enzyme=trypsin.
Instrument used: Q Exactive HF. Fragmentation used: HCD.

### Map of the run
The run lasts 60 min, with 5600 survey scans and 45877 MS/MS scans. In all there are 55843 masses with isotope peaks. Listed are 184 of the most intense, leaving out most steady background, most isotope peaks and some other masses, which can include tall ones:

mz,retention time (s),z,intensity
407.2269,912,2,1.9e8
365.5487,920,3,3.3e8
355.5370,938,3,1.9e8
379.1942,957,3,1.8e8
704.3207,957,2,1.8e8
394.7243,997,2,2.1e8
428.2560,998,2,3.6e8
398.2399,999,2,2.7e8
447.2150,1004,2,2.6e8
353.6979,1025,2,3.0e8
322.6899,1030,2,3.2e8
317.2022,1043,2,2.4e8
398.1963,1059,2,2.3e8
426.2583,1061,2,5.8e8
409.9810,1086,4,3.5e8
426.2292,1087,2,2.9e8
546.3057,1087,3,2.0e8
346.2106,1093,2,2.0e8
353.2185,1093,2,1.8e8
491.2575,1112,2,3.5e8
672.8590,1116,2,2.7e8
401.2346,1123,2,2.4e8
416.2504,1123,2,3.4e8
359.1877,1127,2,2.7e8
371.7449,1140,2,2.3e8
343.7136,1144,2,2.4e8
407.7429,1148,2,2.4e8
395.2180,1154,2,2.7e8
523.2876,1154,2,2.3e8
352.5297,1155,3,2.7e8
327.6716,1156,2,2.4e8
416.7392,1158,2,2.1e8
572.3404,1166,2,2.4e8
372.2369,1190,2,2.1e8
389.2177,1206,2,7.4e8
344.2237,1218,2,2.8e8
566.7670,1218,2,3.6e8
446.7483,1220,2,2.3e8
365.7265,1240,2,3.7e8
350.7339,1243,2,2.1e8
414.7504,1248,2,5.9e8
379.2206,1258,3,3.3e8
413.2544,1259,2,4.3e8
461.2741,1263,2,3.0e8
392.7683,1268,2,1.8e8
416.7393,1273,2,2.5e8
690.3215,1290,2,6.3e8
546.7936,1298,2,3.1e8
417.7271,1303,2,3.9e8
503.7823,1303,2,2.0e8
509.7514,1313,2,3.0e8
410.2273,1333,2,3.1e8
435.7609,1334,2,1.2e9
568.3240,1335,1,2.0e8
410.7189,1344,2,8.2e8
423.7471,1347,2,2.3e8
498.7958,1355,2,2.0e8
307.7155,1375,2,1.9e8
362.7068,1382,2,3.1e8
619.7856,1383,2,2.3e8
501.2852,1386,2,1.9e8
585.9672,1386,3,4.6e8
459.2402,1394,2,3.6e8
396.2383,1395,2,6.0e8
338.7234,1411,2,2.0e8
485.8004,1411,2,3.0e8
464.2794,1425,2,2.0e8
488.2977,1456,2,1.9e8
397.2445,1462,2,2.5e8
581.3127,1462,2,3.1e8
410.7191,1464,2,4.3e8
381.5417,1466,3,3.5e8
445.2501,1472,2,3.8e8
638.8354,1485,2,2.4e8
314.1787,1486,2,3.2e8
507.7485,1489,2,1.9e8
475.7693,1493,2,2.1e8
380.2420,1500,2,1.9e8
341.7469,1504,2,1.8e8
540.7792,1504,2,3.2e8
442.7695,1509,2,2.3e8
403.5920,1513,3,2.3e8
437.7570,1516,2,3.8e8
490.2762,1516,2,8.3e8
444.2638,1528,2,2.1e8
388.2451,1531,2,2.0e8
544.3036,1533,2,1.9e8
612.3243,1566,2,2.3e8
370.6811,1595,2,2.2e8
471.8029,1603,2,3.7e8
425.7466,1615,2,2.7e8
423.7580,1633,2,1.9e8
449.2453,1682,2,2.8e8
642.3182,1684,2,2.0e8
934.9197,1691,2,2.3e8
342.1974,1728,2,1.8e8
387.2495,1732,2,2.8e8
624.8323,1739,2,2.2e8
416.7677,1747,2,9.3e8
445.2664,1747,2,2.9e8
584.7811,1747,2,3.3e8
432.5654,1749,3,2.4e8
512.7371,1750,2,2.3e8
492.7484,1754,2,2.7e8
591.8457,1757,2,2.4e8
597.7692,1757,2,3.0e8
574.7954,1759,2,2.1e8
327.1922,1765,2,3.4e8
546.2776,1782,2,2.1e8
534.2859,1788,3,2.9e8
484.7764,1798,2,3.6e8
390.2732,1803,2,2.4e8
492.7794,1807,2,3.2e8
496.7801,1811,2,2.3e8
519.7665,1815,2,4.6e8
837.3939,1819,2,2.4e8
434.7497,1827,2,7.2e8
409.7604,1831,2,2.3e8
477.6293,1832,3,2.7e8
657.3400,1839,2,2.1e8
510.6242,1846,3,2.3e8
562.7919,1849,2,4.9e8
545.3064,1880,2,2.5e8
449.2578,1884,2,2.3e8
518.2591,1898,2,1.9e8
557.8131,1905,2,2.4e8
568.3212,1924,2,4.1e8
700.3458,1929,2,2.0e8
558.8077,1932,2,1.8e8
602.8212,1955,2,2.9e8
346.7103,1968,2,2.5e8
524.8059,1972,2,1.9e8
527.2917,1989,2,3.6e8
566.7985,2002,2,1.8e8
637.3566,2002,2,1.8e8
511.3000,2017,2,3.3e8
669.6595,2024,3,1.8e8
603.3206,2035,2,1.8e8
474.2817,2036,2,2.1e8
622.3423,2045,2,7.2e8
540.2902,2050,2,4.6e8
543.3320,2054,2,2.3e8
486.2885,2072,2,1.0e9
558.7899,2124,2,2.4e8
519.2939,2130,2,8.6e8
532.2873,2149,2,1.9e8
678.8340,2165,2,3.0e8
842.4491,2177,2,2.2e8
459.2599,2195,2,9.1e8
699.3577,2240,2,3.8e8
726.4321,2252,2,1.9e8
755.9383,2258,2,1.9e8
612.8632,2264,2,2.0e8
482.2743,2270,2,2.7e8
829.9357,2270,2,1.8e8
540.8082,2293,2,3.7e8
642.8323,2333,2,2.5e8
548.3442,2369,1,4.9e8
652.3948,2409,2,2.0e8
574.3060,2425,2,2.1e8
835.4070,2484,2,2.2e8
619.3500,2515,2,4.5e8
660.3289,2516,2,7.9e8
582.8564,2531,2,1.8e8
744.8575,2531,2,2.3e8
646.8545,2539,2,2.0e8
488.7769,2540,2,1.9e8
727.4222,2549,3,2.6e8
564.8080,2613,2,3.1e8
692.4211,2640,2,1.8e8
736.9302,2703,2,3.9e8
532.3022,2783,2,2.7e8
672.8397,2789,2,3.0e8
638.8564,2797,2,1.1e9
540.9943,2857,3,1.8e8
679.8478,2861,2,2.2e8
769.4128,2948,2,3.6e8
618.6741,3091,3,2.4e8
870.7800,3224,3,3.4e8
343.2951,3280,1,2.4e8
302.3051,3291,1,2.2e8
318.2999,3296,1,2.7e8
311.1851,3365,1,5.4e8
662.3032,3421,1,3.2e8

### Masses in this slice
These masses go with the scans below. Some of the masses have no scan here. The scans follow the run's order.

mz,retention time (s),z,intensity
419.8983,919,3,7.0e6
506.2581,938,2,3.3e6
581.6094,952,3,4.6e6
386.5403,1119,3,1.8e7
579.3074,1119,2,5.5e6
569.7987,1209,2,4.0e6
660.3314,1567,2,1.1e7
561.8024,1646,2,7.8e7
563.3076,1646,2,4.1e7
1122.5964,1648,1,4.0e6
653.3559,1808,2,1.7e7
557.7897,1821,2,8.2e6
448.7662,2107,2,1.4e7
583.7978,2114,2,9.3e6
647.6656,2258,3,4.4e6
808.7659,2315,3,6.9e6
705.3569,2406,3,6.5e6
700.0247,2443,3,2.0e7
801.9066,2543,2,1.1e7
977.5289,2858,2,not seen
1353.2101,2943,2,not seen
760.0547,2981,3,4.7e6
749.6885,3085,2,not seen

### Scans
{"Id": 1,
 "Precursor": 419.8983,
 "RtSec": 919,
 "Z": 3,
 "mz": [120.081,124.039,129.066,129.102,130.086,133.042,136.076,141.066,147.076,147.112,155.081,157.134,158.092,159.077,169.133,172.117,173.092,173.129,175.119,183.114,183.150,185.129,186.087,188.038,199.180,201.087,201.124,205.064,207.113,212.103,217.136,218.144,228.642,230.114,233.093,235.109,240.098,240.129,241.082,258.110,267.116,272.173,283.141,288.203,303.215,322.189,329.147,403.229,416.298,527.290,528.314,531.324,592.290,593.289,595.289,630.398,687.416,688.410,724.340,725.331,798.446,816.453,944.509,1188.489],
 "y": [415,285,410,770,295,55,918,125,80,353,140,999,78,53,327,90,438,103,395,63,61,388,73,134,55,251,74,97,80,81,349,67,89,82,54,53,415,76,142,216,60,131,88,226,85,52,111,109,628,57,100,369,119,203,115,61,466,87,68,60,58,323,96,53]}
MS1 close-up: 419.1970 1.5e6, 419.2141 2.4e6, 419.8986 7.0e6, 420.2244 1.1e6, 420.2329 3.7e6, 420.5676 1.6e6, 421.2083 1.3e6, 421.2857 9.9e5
Putative peptide: LAEQEGVDIRK
Chance of being right: 0.99
Annotation:
- 129.102: y1-H2O
- 130.086: y1-NH3
- 147.112: y1
- 157.134: a2
- 185.129: b2
- 303.215: y2
- 329.147: int(AEQ)
- 416.298: y3
- 531.324: y4
- 630.398: y5
- 687.416: y6
- 798.446: y7-H2O
- 816.453: y7
- 944.509: y8

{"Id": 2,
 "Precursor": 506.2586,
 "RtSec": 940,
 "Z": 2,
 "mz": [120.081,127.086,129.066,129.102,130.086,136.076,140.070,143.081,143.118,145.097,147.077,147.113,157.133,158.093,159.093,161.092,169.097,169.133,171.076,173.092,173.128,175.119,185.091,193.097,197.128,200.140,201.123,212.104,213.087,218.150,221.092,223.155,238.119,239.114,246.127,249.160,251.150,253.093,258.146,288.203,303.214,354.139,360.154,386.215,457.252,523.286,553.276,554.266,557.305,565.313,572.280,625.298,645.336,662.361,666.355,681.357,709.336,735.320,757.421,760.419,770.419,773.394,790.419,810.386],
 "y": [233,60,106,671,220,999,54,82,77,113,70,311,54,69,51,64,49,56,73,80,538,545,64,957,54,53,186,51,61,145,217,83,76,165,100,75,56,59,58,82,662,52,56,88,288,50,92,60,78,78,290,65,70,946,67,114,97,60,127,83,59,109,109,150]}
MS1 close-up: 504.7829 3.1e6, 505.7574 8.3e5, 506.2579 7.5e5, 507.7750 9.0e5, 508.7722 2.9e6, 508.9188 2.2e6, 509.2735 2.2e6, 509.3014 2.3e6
Putative peptide: no peptide assigned

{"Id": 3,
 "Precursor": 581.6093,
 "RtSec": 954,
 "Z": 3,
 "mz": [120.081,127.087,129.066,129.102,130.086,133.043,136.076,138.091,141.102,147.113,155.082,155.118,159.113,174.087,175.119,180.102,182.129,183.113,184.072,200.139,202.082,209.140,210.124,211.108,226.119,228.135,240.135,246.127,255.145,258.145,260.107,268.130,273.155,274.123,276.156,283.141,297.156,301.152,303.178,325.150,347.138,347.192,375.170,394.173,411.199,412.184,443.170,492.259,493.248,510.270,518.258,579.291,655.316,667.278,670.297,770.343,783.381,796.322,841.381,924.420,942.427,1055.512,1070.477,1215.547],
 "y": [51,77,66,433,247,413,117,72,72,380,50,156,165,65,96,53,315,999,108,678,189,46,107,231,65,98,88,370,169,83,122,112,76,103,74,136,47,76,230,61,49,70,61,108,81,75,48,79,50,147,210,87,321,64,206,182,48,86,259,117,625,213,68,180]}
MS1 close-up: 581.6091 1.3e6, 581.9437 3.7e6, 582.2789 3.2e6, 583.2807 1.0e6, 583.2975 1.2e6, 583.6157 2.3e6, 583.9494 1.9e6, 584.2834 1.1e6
Putative peptide: QVGGSVC(cam)ITADHGNAEK
Chance of being right: 0.99
Annotation:
- 129.102: y1-H2O
- 130.086: y1-NH3
- 133.043: imm. C(cam)
- 147.113: y1
- 184.072: int(GGS-H2O)
- 200.139: a2
- 202.082: int(GGS)
- 210.124: b2-H2O
- 211.108: b2-NH3
- 228.135: b2
- 246.127: int(C(cam)I-CO)
- 258.145: y2-H2O
- 260.107: int(VC(cam))
- 268.130: b3-NH3
- 274.123: int(C(cam)I)
- 276.156: y2
- 301.152: int(VGGS)
- 325.150: b4-NH3
- 347.138: int(SVC(cam))
- 347.192: y3
- 375.170: int(C(cam)IT)
- 411.199: b5-H2O
- 412.184: b5-NH3
- 510.270: b6-H2O
- 518.258: y5
- 655.316: y6
- 670.297: b7-H2O
- 770.343: y7
- 783.381: b8-H2O
- 841.381: y8
- 924.420: y9-H2O
- 942.427: y9
- 1055.512: y10
- 1215.547: y11

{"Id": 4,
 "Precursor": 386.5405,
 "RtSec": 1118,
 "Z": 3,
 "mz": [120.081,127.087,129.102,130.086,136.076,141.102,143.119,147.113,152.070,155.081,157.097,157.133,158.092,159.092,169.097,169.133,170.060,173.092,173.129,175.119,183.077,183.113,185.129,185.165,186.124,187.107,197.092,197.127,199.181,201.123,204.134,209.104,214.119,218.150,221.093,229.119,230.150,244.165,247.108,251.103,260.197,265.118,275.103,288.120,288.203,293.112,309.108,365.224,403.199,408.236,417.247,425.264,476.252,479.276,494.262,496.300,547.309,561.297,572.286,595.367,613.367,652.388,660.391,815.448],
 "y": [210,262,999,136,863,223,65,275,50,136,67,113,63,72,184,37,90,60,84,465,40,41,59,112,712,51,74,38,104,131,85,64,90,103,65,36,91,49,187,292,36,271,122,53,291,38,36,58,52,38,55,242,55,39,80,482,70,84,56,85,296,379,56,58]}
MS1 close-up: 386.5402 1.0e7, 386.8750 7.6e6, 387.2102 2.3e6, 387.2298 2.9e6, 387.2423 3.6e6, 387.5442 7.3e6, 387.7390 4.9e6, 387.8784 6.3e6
Putative peptide: NVEYGVAHIR
Chance of being right: 0.99
Annotation:
- 136.076: imm. Y
- 158.092: y1-NH3
- 175.119: y1
- 186.124: a2
- 197.092: b2-NH3
- 214.119: b2
- 288.203: y2
- 425.264: y3
- 479.276: y4-NH3
- 496.300: y4
- 595.367: y5
- 652.388: y6
- 815.448: y7

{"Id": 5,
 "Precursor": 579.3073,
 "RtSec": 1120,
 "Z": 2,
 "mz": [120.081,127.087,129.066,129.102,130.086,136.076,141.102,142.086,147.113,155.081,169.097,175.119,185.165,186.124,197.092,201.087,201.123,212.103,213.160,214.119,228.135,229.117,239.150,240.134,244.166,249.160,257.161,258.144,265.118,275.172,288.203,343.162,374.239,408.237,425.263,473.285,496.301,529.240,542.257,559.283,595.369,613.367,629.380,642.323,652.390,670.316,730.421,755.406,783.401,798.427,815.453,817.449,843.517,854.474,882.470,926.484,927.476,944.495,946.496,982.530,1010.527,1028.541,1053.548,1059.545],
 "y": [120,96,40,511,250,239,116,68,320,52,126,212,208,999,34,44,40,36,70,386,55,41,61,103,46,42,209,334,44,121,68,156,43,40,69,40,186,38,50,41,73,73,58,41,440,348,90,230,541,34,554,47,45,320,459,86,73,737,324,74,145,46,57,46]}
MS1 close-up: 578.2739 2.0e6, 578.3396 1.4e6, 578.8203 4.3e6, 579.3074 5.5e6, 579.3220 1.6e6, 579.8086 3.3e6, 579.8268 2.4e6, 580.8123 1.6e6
Same neutral mass as scan 4, at another charge and at about the same time. Recurring here: scan 4's b2, y1, y2, y3, y4, y5, y6 and y7.
Putative peptide: NVEYGVAHIR
Chance of being right: 0.99
Annotation:
- 136.076: imm. Y
- 175.119: y1
- 186.124: a2
- 197.092: b2-NH3
- 201.123: int(VE-CO)
- 214.119: b2
- 228.135: int(GVA)
- 229.117: int(VE)
- 288.203: y2
- 343.162: b3
- 425.263: y3
- 496.301: y4
- 595.369: y5
- 652.390: y6
- 798.427: y7-NH3
- 815.453: y7
- 926.484: y8-H2O
- 927.476: y8-NH3
- 944.495: y8

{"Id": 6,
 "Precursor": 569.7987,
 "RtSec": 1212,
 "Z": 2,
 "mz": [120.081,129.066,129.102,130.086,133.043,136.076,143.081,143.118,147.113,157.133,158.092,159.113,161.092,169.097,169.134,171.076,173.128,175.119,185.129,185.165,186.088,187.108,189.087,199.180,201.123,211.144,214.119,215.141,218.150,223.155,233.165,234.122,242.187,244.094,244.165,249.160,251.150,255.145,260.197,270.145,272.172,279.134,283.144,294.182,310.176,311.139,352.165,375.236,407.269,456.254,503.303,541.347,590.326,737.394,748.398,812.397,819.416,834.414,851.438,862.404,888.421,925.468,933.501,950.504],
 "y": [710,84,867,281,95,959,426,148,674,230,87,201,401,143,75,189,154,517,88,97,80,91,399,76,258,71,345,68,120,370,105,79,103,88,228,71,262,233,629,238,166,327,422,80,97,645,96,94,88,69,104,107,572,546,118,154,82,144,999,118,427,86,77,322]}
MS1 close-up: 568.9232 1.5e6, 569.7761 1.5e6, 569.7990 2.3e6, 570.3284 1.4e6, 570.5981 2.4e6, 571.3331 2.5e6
Putative peptide: AAALM(ox)QNLYK
Chance of being right: 0.99
Annotation:
- 129.102: y1-H2O
- 130.086: y1-NH3
- 136.076: imm. Y
- 143.081: b2
- 147.113: y1
- 214.119: b3
- 310.176: y2
- 748.398: y6-CH4SO
- 812.397: y6

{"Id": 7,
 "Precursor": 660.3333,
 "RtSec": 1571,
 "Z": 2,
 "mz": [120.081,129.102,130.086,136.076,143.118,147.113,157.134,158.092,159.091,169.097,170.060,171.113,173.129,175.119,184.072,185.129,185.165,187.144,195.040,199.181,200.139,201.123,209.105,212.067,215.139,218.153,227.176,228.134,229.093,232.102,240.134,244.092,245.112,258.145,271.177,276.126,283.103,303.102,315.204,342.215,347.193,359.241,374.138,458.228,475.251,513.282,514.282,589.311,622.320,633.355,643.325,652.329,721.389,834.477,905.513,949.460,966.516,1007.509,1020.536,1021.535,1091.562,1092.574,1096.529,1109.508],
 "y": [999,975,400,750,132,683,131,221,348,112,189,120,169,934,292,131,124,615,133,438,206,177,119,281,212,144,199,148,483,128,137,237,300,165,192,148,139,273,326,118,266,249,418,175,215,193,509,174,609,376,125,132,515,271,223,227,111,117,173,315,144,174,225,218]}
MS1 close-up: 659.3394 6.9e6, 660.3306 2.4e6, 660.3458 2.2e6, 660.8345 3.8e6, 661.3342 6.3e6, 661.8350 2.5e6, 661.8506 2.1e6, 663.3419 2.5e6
Putative peptide: NNADALVFQAEK
Chance of being right: 0.99
Annotation:
- 120.081: imm. F
- 129.102: y1-H2O
- 130.086: y1-NH3
- 147.113: y1
- 212.067: b2-NH3
- 229.093: b2
- 258.145: y2-H2O
- 283.103: b3-NH3
- 347.193: y3
- 458.228: y4-NH3
- 475.251: y4
- 622.320: y5
- 721.389: y6
- 834.477: y7
- 905.513: y8
- 1020.536: y9

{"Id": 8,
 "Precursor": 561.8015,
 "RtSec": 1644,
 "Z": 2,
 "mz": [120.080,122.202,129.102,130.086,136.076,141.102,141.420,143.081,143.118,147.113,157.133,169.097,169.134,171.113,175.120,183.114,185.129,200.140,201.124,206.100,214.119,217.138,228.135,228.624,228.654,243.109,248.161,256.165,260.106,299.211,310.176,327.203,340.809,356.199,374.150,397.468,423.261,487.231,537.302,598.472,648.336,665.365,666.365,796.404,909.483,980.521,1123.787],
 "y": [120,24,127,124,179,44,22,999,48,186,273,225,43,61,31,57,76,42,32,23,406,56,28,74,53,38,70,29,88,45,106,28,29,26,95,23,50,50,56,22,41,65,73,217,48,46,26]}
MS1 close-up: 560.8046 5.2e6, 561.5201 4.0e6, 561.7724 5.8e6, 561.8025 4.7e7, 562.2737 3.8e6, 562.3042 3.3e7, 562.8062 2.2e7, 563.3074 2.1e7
Relative to scan 6, this peptide measures about 15.99 Da lighter. The peaks in common include scan 6's b2, b3, y1 and y2. Shifted by that mass: that scan's y6 to 796.404.
Putative peptide: AAALMQNLYK
Chance of being right: 0.99
Annotation:
- 129.102: y1-H2O
- 130.086: y1-NH3
- 136.076: imm. Y
- 143.081: b2
- 147.113: y1
- 157.133: int(AL-CO)
- 185.129: int(AL)
- 200.140: int(NL-CO)
- 214.119: b3
- 228.135: int(NL)
- 243.109: int(QN)
- 256.165: int(AAL)
- 260.106: int(MQ)
- 310.176: y2
- 327.203: b4
- 374.150: int(MQN)
- 423.261: y3
- 487.231: int(LMQN)
- 537.302: y4
- 648.336: y5-NH3
- 665.365: y5
- 796.404: y6
- 909.483: y7
- 980.521: y8

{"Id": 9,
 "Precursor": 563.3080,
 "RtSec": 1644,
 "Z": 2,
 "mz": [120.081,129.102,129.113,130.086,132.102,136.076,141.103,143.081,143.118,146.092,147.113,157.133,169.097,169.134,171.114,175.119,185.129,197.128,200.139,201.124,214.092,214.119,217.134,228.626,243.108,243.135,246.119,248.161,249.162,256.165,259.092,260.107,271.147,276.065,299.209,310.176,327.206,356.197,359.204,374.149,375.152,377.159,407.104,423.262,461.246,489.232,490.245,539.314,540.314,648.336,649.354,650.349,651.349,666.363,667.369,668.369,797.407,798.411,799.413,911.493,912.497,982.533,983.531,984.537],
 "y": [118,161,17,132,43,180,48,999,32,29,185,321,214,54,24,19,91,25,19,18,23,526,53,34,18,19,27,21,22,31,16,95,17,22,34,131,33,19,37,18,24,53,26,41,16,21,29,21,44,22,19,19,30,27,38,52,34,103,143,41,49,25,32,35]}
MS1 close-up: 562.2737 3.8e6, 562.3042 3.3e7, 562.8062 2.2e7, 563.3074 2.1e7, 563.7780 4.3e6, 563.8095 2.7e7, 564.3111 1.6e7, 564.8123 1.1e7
Putative peptide: AAALMQNLYK at M+3
Chance of being right: 0.99
Annotation:
- 129.102: y1-H2O
- 130.086: y1-NH3
- 136.076: imm. Y
- 143.081: b2
- 147.113: y1
- 157.133: int(AL-CO)
- 185.129: int(AL)
- 214.119: b3
- 243.108: int(QN)
- 256.165: int(AAL)
- 260.107: int(MQ)
- 299.209: a4
- 310.176: y2
- 327.206: b4
- 374.149: int(MQN)
- 423.262: y3
- 648.336: y5-NH3

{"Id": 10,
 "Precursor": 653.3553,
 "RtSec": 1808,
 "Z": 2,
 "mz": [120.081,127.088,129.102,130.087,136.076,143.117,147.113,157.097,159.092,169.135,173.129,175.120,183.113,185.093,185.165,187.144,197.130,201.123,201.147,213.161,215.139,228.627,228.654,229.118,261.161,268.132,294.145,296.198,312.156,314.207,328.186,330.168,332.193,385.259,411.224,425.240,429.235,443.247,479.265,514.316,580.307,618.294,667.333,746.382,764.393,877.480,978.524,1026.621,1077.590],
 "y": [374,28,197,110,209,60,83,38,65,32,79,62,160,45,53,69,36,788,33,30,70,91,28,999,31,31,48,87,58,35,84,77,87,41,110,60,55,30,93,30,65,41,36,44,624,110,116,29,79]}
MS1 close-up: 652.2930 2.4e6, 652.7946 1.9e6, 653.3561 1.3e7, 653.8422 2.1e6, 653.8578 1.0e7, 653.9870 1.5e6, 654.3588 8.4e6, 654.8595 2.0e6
Putative peptide: VEVTLPSTFGQK
Chance of being right: 0.99
Annotation:
- 120.081: imm. F
- 129.102: y1-H2O
- 130.087: y1-NH3
- 147.113: y1
- 157.097: int(PS-CO)
- 185.093: int(PS)
- 187.144: int(TL-CO)
- 197.130: int(TL-H2O)
- 201.123: a2
- 215.139: int(TL)
- 229.118: b2
- 296.198: int(VTL-H2O)
- 312.156: int(EVT-H2O)
- 314.207: int(VTL)
- 328.186: b3
- 330.168: int(EVT)
- 332.193: y3
- 411.224: b4-H2O
- 429.235: b4
- 443.247: int(EVTL)
- 479.265: y4
- 580.307: y5
- 667.333: y6
- 746.382: y7-H2O
- 764.393: y7
- 877.480: y8
- 978.524: y9
- 1077.590: y10

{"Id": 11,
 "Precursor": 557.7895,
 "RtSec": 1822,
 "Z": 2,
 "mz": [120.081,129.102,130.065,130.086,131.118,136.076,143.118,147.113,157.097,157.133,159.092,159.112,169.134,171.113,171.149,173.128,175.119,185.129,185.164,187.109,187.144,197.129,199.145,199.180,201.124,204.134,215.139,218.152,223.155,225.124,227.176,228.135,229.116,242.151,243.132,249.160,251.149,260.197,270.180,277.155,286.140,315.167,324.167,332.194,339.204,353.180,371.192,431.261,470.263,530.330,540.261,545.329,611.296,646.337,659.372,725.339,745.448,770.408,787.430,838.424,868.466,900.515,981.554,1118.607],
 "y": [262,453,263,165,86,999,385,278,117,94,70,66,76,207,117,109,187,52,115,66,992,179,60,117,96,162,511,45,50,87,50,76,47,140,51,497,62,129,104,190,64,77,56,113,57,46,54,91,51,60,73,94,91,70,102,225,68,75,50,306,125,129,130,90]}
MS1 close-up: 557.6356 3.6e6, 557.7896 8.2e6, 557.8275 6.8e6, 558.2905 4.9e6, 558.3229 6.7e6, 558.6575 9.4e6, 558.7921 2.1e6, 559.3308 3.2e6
Putative peptide: YLLNAAYMR
Chance of being right: 0.99
Annotation:
- 136.076: imm. Y
- 175.119: y1
- 249.160: a2
- 277.155: b2
- 540.261: y4
- 611.296: y5
- 725.339: y6
- 838.424: y7
Likely co-fragmented peptide: VGLVSVHLYRPFSAK, 3+, precursor 558.32. Ions: y1 147.113, b2 157.097, y2 218.152, b3 270.180, y7 868.466, y8 981.554, y9 1118.607

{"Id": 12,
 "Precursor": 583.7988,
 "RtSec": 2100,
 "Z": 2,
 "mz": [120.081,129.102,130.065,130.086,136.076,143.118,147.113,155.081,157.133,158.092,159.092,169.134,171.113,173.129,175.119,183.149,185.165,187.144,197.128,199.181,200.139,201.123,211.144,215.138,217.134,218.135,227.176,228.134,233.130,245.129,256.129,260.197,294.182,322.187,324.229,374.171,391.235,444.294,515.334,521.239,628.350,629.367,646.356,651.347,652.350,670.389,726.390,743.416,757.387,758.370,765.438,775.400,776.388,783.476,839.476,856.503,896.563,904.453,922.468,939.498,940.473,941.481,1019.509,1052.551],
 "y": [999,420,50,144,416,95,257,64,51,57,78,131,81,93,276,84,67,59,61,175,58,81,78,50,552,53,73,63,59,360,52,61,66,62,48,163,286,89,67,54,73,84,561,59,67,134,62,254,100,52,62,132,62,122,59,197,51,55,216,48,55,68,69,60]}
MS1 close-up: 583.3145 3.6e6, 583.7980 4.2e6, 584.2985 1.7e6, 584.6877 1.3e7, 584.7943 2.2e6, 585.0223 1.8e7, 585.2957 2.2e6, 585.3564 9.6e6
Putative peptide: FPFEPGTPFK
Chance of being right: 0.98
Annotation:
- 120.081: imm. F
- 129.102: y1-H2O
- 130.086: y1-NH3
- 147.113: y1
- 155.081: int(PG)
- 217.134: a2
- 245.129: b2
- 256.129: int(PGT)
- 294.182: y2
- 374.171: int(PFE)
- 391.235: y3
- 521.239: b4
- 628.350: y6-H2O
- 646.356: y6
- 757.387: y7-H2O
- 758.370: y7-NH3
- 775.400: y7
- 904.453: y8-H2O
- 922.468: y8
Likely co-fragmented peptide: LKGSGLNLLINNAGIVR, 3+, precursor 584.69. Ions: y1 175.119, y4 444.294, y5 515.334, b7 670.389, y7 743.416, b8 783.476, y8 856.503, b9 896.563

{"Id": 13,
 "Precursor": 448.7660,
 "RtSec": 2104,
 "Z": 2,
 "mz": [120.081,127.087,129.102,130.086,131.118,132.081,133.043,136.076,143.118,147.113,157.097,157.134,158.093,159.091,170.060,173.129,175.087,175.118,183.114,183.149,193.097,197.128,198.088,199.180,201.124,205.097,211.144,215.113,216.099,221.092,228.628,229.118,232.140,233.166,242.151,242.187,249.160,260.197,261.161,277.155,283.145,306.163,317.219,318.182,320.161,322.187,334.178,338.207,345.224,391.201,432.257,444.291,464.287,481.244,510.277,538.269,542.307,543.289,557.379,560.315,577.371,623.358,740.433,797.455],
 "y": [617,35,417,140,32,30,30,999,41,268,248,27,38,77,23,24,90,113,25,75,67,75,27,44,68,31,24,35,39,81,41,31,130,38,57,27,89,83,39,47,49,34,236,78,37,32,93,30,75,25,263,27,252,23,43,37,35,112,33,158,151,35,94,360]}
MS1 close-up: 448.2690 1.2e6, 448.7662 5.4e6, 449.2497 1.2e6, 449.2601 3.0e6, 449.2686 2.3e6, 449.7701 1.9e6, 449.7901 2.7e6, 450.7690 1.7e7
Putative peptide: VGYLFGLK
Chance of being right: 0.99
Annotation:
- 120.081: imm. F
- 129.102: a2
- 130.086: y1-NH3
- 136.076: imm. Y
- 147.113: y1
- 157.097: b2
- 193.097: int(GY-CO)
- 205.097: int(FG)
- 221.092: int(GY)
- 233.166: int(LF-CO)
- 242.187: y2-H2O
- 249.160: int(YL-CO)
- 260.197: y2
- 261.161: int(LF)
- 277.155: int(YL)
- 317.219: y3
- 318.182: int(LFG)
- 320.161: b3
- 334.178: int(GYL)
- 464.287: y4
- 481.244: int(GYLF)
- 577.371: y5
- 740.433: y6
- 797.455: y7

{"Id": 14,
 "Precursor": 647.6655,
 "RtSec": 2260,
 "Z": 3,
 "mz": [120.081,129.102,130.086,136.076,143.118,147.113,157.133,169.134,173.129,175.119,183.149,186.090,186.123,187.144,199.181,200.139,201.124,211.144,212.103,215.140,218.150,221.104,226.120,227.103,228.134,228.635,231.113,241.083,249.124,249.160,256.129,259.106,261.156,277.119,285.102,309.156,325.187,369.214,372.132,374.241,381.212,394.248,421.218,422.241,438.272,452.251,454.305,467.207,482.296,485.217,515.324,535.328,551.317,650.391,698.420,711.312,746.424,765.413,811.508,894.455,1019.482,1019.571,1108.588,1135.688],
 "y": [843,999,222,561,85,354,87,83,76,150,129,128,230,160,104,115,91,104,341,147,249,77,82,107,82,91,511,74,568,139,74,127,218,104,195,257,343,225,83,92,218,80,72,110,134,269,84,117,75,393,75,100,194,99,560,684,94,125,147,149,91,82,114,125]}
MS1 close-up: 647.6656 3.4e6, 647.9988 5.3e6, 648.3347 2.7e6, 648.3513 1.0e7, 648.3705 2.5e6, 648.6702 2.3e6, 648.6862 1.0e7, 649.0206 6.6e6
Putative peptide: EFEEGKLTLEDVVAYAK
Chance of being right: 0.99
Annotation:
- 120.081: imm. F
- 129.102: y1-H2O
- 130.086: y1-NH3
- 136.076: imm. Y
- 147.113: y1
- 200.139: y2-H2O
- 201.124: y2-NH3
- 218.150: y2
- 249.124: a2
- 259.106: b2-H2O
- 277.119: b2
- 381.212: y3
- 452.251: y4
- 551.317: y5
- 650.391: y6
- 765.413: y7
- 894.455: y8
- 1108.588: y10

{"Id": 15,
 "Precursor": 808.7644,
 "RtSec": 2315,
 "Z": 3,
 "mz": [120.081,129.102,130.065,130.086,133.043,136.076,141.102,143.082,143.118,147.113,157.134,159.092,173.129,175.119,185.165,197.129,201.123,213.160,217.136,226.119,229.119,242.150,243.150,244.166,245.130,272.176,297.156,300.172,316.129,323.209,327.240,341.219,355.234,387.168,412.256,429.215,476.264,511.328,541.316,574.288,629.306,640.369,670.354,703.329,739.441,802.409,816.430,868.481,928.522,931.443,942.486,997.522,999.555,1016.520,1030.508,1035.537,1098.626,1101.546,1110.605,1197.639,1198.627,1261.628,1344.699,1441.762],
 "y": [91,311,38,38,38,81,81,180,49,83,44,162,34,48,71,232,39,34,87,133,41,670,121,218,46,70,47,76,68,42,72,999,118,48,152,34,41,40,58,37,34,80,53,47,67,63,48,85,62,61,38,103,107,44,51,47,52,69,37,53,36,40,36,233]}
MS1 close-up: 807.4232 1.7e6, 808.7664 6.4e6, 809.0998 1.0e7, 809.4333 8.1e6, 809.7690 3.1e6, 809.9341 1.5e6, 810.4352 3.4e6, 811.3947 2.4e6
Putative peptide: AAVLWEANKPFSLEEVEVAPPK
Chance of being right: 0.99
Annotation:
- 120.081: imm. F
- 129.102: y1-H2O
- 130.086: y1-NH3
- 143.082: b2
- 147.113: y1
- 159.092: imm. W
- 173.129: int(SL-CO)
- 185.165: int(VL-CO)
- 201.123: int(SL)
- 213.160: int(VL)
- 217.136: int(PF-CO)
- 229.119: int(EV)
- 242.150: b3
- 244.166: y2
- 245.130: int(PF)
- 272.176: int(LW-CO)
- 300.172: int(LW)
- 316.129: int(WE)
- 323.209: y3-H2O
- 327.240: a4
- 341.219: y3
- 355.234: b4
- 387.168: int(WEA)
- 412.256: y4
- 429.215: int(LWE)
- 511.328: y5
- 541.316: b5
- 574.288: int(PFSLE)
- 640.369: y6
- 670.354: b6
- 703.329: int(PFSLEE)
- 739.441: y7
- 868.481: y8
- 942.486: y17 2+
- 997.522: y9
- 1035.537: y18 2+
- 1110.605: y10
- 1197.639: y11
- 1344.699: y12
- 1441.762: y13

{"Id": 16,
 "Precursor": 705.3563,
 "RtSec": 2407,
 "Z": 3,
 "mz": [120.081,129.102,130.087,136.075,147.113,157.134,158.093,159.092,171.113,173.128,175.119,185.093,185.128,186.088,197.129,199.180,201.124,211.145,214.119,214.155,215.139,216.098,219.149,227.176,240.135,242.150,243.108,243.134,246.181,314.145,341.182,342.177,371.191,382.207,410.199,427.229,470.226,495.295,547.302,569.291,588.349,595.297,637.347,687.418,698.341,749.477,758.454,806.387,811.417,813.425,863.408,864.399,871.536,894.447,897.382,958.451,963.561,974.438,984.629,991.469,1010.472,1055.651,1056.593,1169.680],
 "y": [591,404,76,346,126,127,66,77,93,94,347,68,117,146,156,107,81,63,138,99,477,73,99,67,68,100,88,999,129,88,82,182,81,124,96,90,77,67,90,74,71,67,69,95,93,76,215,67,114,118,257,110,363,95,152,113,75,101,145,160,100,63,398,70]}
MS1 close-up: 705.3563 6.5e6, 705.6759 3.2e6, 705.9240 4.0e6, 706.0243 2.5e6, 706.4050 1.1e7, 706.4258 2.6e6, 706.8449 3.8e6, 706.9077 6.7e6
Putative peptide: not identified

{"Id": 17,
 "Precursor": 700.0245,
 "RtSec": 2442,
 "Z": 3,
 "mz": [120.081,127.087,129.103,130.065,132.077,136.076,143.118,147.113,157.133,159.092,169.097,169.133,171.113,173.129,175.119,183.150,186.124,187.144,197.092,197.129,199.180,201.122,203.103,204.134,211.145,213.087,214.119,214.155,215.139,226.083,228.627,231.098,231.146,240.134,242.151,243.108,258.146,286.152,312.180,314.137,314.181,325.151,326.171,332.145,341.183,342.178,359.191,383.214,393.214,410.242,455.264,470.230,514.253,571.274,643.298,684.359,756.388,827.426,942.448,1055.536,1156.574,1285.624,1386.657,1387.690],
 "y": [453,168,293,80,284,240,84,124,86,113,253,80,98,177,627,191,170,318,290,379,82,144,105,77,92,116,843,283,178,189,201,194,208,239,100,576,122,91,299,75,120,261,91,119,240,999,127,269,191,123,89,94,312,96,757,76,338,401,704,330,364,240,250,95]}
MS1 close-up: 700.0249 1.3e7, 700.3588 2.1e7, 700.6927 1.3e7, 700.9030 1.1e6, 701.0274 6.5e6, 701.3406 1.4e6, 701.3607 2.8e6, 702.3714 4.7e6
Putative peptide: VNQIGSLTETLN(deam)AIEMAHR
Chance of being right: 0.99
Annotation:
- 143.118: int(IG-CO)
- 171.113: int(IG)
- 173.129: int(SL-CO)
- 175.119: y1
- 186.124: a2
- 187.144: int(LT-CO)
- 197.092: b2-NH3
- 197.129: int(LT-H2O)
- 201.122: int(SL)
- 203.103: int(TE-CO)
- 213.087: int(TE-H2O)
- 214.119: b2
- 214.155: int(QI-CO)
- 215.139: int(LT)
- 231.098: int(TE)
- 240.134: int(IGS-H2O)
- 242.151: int(QI)
- 243.108: int(NQ)
- 258.146: int(IGS)
- 312.180: y2
- 314.137: int(TET-H2O)
- 314.181: a3
- 325.151: b3-NH3
- 332.145: int(TET)
- 342.178: b3
- 359.191: int(GSLT)
- 383.214: y3
- 455.264: b4
- 514.253: y4
- 643.298: y5
- 756.388: y6
- 827.426: y7
- 942.448: y8
- 1055.536: y9
- 1156.574: y10
- 1285.624: y11
- 1386.657: y12

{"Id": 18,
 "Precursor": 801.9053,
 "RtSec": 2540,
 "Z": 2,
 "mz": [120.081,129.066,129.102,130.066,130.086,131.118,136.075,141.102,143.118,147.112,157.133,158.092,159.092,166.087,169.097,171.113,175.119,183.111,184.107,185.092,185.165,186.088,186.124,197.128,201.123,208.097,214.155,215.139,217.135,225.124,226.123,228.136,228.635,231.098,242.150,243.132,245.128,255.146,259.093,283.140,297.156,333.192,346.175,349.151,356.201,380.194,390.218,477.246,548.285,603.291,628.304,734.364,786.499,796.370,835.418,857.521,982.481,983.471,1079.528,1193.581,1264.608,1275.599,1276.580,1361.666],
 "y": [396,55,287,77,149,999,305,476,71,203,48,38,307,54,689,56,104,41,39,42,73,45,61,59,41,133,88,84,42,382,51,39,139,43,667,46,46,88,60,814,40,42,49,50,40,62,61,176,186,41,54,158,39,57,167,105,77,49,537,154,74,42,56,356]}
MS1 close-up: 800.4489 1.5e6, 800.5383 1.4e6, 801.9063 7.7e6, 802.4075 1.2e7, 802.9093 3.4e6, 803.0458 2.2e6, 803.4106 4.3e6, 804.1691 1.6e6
Putative peptide: LQPANPFTWASGWK
Chance of being right: 0.50
Not ruled out: IQPANPFTWASGWK (0.50)
I/L variants: identical fragment masses.
Annotation under the best match:
- 120.081: imm. F
- 129.102: y1-H2O
- 130.086: y1-NH3
- 141.102: int(PA-CO)
- 147.112: y1
- 158.092: int(AN-CO)
- 159.092: imm. W
- 169.097: int(PA)
- 186.088: int(AN)
- 214.155: a2
- 217.135: int(PF-CO)
- 225.124: b2-NH3
- 242.150: b2
- 245.128: int(PF)
- 283.140: int(PAN)
- 297.156: int(QPA)
- 333.192: y2
- 346.175: int(PFT)
- 380.194: int(PANP)
- 390.218: y3
- 477.246: y4
- 548.285: y5
- 603.291: int(PFTWA)
- 734.364: y6
- 835.418: y7
- 982.481: y8
- 1079.528: y9
- 1193.581: y10
- 1264.608: y11
- 1361.666: y12

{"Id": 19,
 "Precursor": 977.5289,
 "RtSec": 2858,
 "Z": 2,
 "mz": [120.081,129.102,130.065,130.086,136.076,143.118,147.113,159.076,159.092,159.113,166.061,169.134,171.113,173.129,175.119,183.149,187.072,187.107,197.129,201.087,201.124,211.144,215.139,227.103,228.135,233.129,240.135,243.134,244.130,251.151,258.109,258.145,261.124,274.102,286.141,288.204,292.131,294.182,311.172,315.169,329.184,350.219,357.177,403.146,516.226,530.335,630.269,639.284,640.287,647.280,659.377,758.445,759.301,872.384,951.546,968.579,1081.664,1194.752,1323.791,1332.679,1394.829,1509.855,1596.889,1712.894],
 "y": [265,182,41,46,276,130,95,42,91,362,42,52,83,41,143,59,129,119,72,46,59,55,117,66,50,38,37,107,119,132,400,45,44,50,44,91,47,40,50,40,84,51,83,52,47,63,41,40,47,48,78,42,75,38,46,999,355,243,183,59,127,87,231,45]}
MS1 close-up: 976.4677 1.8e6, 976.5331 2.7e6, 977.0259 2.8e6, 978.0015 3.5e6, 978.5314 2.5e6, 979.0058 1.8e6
Putative peptide: ADAVSDAELLPLVELELR at M+1
Chance of being right: 0.99
Annotation:
- 143.118: int(AV-CO)
- 159.076: a2
- 159.113: int(VS-CO)
- 171.113: int(AV)
- 175.119: y1
- 183.149: int(LP-CO)
- 187.072: b2
- 187.107: int(VS)
- 201.087: int(AE)
- 211.144: int(LP)
- 215.139: int(EL-CO)
- 240.135: int(AVS-H2O)
- 243.134: int(EL)
- 258.109: b3
- 258.145: int(AVS)
- 274.102: int(SDA)
- 286.141: int(DAV)
- 288.204: y2
- 329.184: a4
- 357.177: b4
- 403.146: int(SDAE)
- 530.335: y4
- 630.269: b7
- 659.377: y5
- 758.445: y6
- 951.546: y8-NH3
- 968.579: y8
- 1081.664: y9
- 1194.752: y10
- 1323.791: y11
- 1394.829: y12
- 1509.855: y13
- 1596.889: y14

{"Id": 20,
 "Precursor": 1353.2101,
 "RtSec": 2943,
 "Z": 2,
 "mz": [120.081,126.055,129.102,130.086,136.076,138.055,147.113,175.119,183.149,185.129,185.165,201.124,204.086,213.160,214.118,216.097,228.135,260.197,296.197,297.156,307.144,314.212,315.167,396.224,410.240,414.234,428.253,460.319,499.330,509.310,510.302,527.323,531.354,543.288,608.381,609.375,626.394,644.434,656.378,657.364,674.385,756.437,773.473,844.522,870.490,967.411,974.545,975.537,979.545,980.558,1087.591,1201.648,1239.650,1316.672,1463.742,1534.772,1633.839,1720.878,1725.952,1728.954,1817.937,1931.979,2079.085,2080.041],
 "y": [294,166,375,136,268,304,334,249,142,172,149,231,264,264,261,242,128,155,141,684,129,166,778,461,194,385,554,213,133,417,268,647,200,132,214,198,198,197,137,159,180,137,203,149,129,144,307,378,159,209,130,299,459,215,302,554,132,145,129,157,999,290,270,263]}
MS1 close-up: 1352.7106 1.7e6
Putative peptide: VNTVLVFNPSVAFDNNEAELASLLK at M+1
Chance of being right: 0.95
Not ruled out: VNTVLVFN(deam)PSVAFDNNEAELASLLK (0.05)
Either deamidation, or the instrument picked a heavier isotope.
Annotation under the best match:
- 120.081: imm. F
- 129.102: y1-H2O
- 130.086: y1-NH3
- 147.113: y1
- 185.129: int(LA)
- 185.165: int(VL-CO)
- 201.124: int(TV)
- 213.160: int(VL)
- 214.118: b2
- 216.097: int(NT)
- 260.197: y2
- 297.156: b3-H2O
- 315.167: b3
- 396.224: b4-H2O
- 414.234: b4
- 428.253: int(NTVL)
- 460.319: y4
- 509.310: b5-H2O
- 510.302: b5-NH3
- 527.323: b5
- 531.354: y5
- 608.381: b6-H2O
- 626.394: b6
- 644.434: y6
- 756.437: b7-NH3
- 773.473: y7
- 844.522: y8
- 1087.591: y10
- 1201.648: y11
- 1316.672: y12
- 1463.742: y13
- 1534.772: y14
- 1633.839: y15
- 1720.878: y16
- 1817.937: y17
- 1931.979: b18

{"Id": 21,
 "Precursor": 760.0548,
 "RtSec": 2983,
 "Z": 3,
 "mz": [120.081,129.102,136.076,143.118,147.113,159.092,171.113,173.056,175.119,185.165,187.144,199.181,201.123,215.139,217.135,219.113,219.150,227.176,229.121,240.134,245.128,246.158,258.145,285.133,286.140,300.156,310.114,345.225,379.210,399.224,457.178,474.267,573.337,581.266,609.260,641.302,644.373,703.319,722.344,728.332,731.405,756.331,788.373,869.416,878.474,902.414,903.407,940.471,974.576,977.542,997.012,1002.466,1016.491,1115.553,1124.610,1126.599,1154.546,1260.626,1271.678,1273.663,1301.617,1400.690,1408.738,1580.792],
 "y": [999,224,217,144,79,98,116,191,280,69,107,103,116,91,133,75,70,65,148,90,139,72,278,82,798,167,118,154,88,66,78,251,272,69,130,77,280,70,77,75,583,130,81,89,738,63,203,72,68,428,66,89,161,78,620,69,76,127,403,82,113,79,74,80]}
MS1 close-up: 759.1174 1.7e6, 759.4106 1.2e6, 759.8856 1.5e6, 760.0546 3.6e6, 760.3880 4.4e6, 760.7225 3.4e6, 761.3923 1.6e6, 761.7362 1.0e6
Putative peptide: DGLLDALGDHFFVFSAVEVAR
Chance of being right: 0.99
Annotation:
- 120.081: imm. F
- 143.118: int(GL-CO)
- 171.113: int(GL)
- 173.056: b2
- 175.119: y1
- 199.181: int(LL-CO)
- 227.176: int(LL)
- 229.121: y4-NH3 2+
- 246.158: y2
- 258.145: a3
- 285.133: int(HF)
- 286.140: b3
- 300.156: int(LDA)
- 310.114: int(GDH)
- 345.225: y3
- 399.224: b4
- 474.267: y4
- 573.337: y5
- 644.373: y6
- 731.405: y7
- 878.474: y8
- 940.471: y17 2+
- 977.542: y9
- 997.012: y18 2+
- 1124.610: y10
- 1154.546: b11
- 1271.678: y11
- 1301.617: b12
- 1400.690: b13
- 1408.738: y12
- 1580.792: y14

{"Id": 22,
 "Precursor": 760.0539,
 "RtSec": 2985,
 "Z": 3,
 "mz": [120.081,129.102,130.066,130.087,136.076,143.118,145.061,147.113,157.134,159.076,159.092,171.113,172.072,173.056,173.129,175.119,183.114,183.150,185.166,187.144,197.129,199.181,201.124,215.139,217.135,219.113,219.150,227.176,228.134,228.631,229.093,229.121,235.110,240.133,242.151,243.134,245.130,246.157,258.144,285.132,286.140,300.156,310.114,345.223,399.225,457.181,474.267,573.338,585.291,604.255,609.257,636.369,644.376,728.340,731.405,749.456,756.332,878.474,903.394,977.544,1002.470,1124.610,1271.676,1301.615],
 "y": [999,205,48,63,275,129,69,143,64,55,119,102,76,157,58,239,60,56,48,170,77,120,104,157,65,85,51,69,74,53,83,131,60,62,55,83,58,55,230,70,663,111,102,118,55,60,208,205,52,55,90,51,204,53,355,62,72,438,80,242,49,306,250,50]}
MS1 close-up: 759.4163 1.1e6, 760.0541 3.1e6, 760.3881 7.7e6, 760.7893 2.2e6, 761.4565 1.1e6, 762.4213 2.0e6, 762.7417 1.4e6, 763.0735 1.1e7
Same precursor as scan 21 and at about the same time. Recurring here: that scan's y4, y5, y6, y7, y8, y9, y10 and y11.
Putative peptide: DGLLDALGDHFFVFSAVEVAR
Chance of being right: 0.99
Annotation:
- 120.081: imm. F
- 143.118: int(GL-CO)
- 145.061: a2
- 159.076: int(SA)
- 171.113: int(GL)
- 173.056: b2
- 175.119: y1
- 199.181: int(LL-CO)
- 227.176: int(LL)
- 228.631: y4-H2O 2+
- 229.121: y4-NH3 2+
- 235.110: int(FS)
- 242.151: int(ALG)
- 246.157: y2
- 258.144: a3
- 285.132: int(HF)
- 286.140: b3
- 300.156: int(LDA)
- 310.114: int(GDH)
- 345.223: y3
- 399.225: b4
- 457.181: int(GDHF)
- 474.267: y4
- 573.338: y5
- 585.291: b6
- 644.376: y6
- 731.405: y7
- 878.474: y8
- 977.544: y9
- 1124.610: y10
- 1271.676: y11
- 1301.615: b12

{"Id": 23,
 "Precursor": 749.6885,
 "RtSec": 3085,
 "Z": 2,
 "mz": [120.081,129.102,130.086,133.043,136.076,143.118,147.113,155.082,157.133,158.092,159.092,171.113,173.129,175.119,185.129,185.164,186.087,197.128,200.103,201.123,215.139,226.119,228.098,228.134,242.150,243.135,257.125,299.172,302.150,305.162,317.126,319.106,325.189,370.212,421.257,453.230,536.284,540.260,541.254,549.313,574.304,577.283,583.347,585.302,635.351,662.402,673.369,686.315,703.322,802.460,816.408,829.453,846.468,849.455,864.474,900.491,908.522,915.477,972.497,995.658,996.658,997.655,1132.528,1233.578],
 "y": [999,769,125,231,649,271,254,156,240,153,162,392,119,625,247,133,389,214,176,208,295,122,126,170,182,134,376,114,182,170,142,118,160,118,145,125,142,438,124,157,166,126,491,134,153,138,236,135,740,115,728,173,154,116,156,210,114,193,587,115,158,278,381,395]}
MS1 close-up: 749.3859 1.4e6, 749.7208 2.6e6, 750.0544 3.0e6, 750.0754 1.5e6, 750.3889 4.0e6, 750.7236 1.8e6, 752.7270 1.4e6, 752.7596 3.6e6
Putative peptide: unidentified
Part of the spectrum fits: VAAQGFVVGAITC(cam)GVLYSMFR, 3+, precursor 749.39. Ions: b2 171.113, y1 175.119, b3 242.150, y3 453.230, y4 540.260, b7 673.369, y5 703.322, y6 816.408, b9 829.453, b10 900.491, y7 915.477, y8 972.497, y9 1132.528, y10 1233.578

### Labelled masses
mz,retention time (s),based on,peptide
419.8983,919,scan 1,LAEQEGVDIRK
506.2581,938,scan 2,unknown
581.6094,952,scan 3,QVGGSVC(cam)ITADHGNAEK
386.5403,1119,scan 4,NVEYGVAHIR
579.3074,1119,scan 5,NVEYGVAHIR
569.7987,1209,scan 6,AAALM(ox)QNLYK
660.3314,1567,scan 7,NNADALVFQAEK
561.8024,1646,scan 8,AAALMQNLYK
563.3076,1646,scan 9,AAALMQNLYK at M+3
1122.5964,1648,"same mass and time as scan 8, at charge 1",AAALMQNLYK
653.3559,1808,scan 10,VEVTLPSTFGQK
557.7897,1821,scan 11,YLLNAAYMR
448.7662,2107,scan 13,VGYLFGLK
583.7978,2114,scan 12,FPFEPGTPFK
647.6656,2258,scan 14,EFEEGKLTLEDVVAYAK
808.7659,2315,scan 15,AAVLWEANKPFSLEEVEVAPPK
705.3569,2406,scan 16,unknown
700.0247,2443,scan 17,VNQIGSLTETLN(deam)AIEMAHR
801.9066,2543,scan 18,LQPANPFTWASGWK (I or L uncertain)
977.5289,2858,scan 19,ADAVSDAELLPLVELELR at M+1
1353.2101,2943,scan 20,VNTVLVFNPSVAFDNNEAELASLLK at M+1
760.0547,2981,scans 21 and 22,DGLLDALGDHFFVFSAVEVAR
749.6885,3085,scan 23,unknown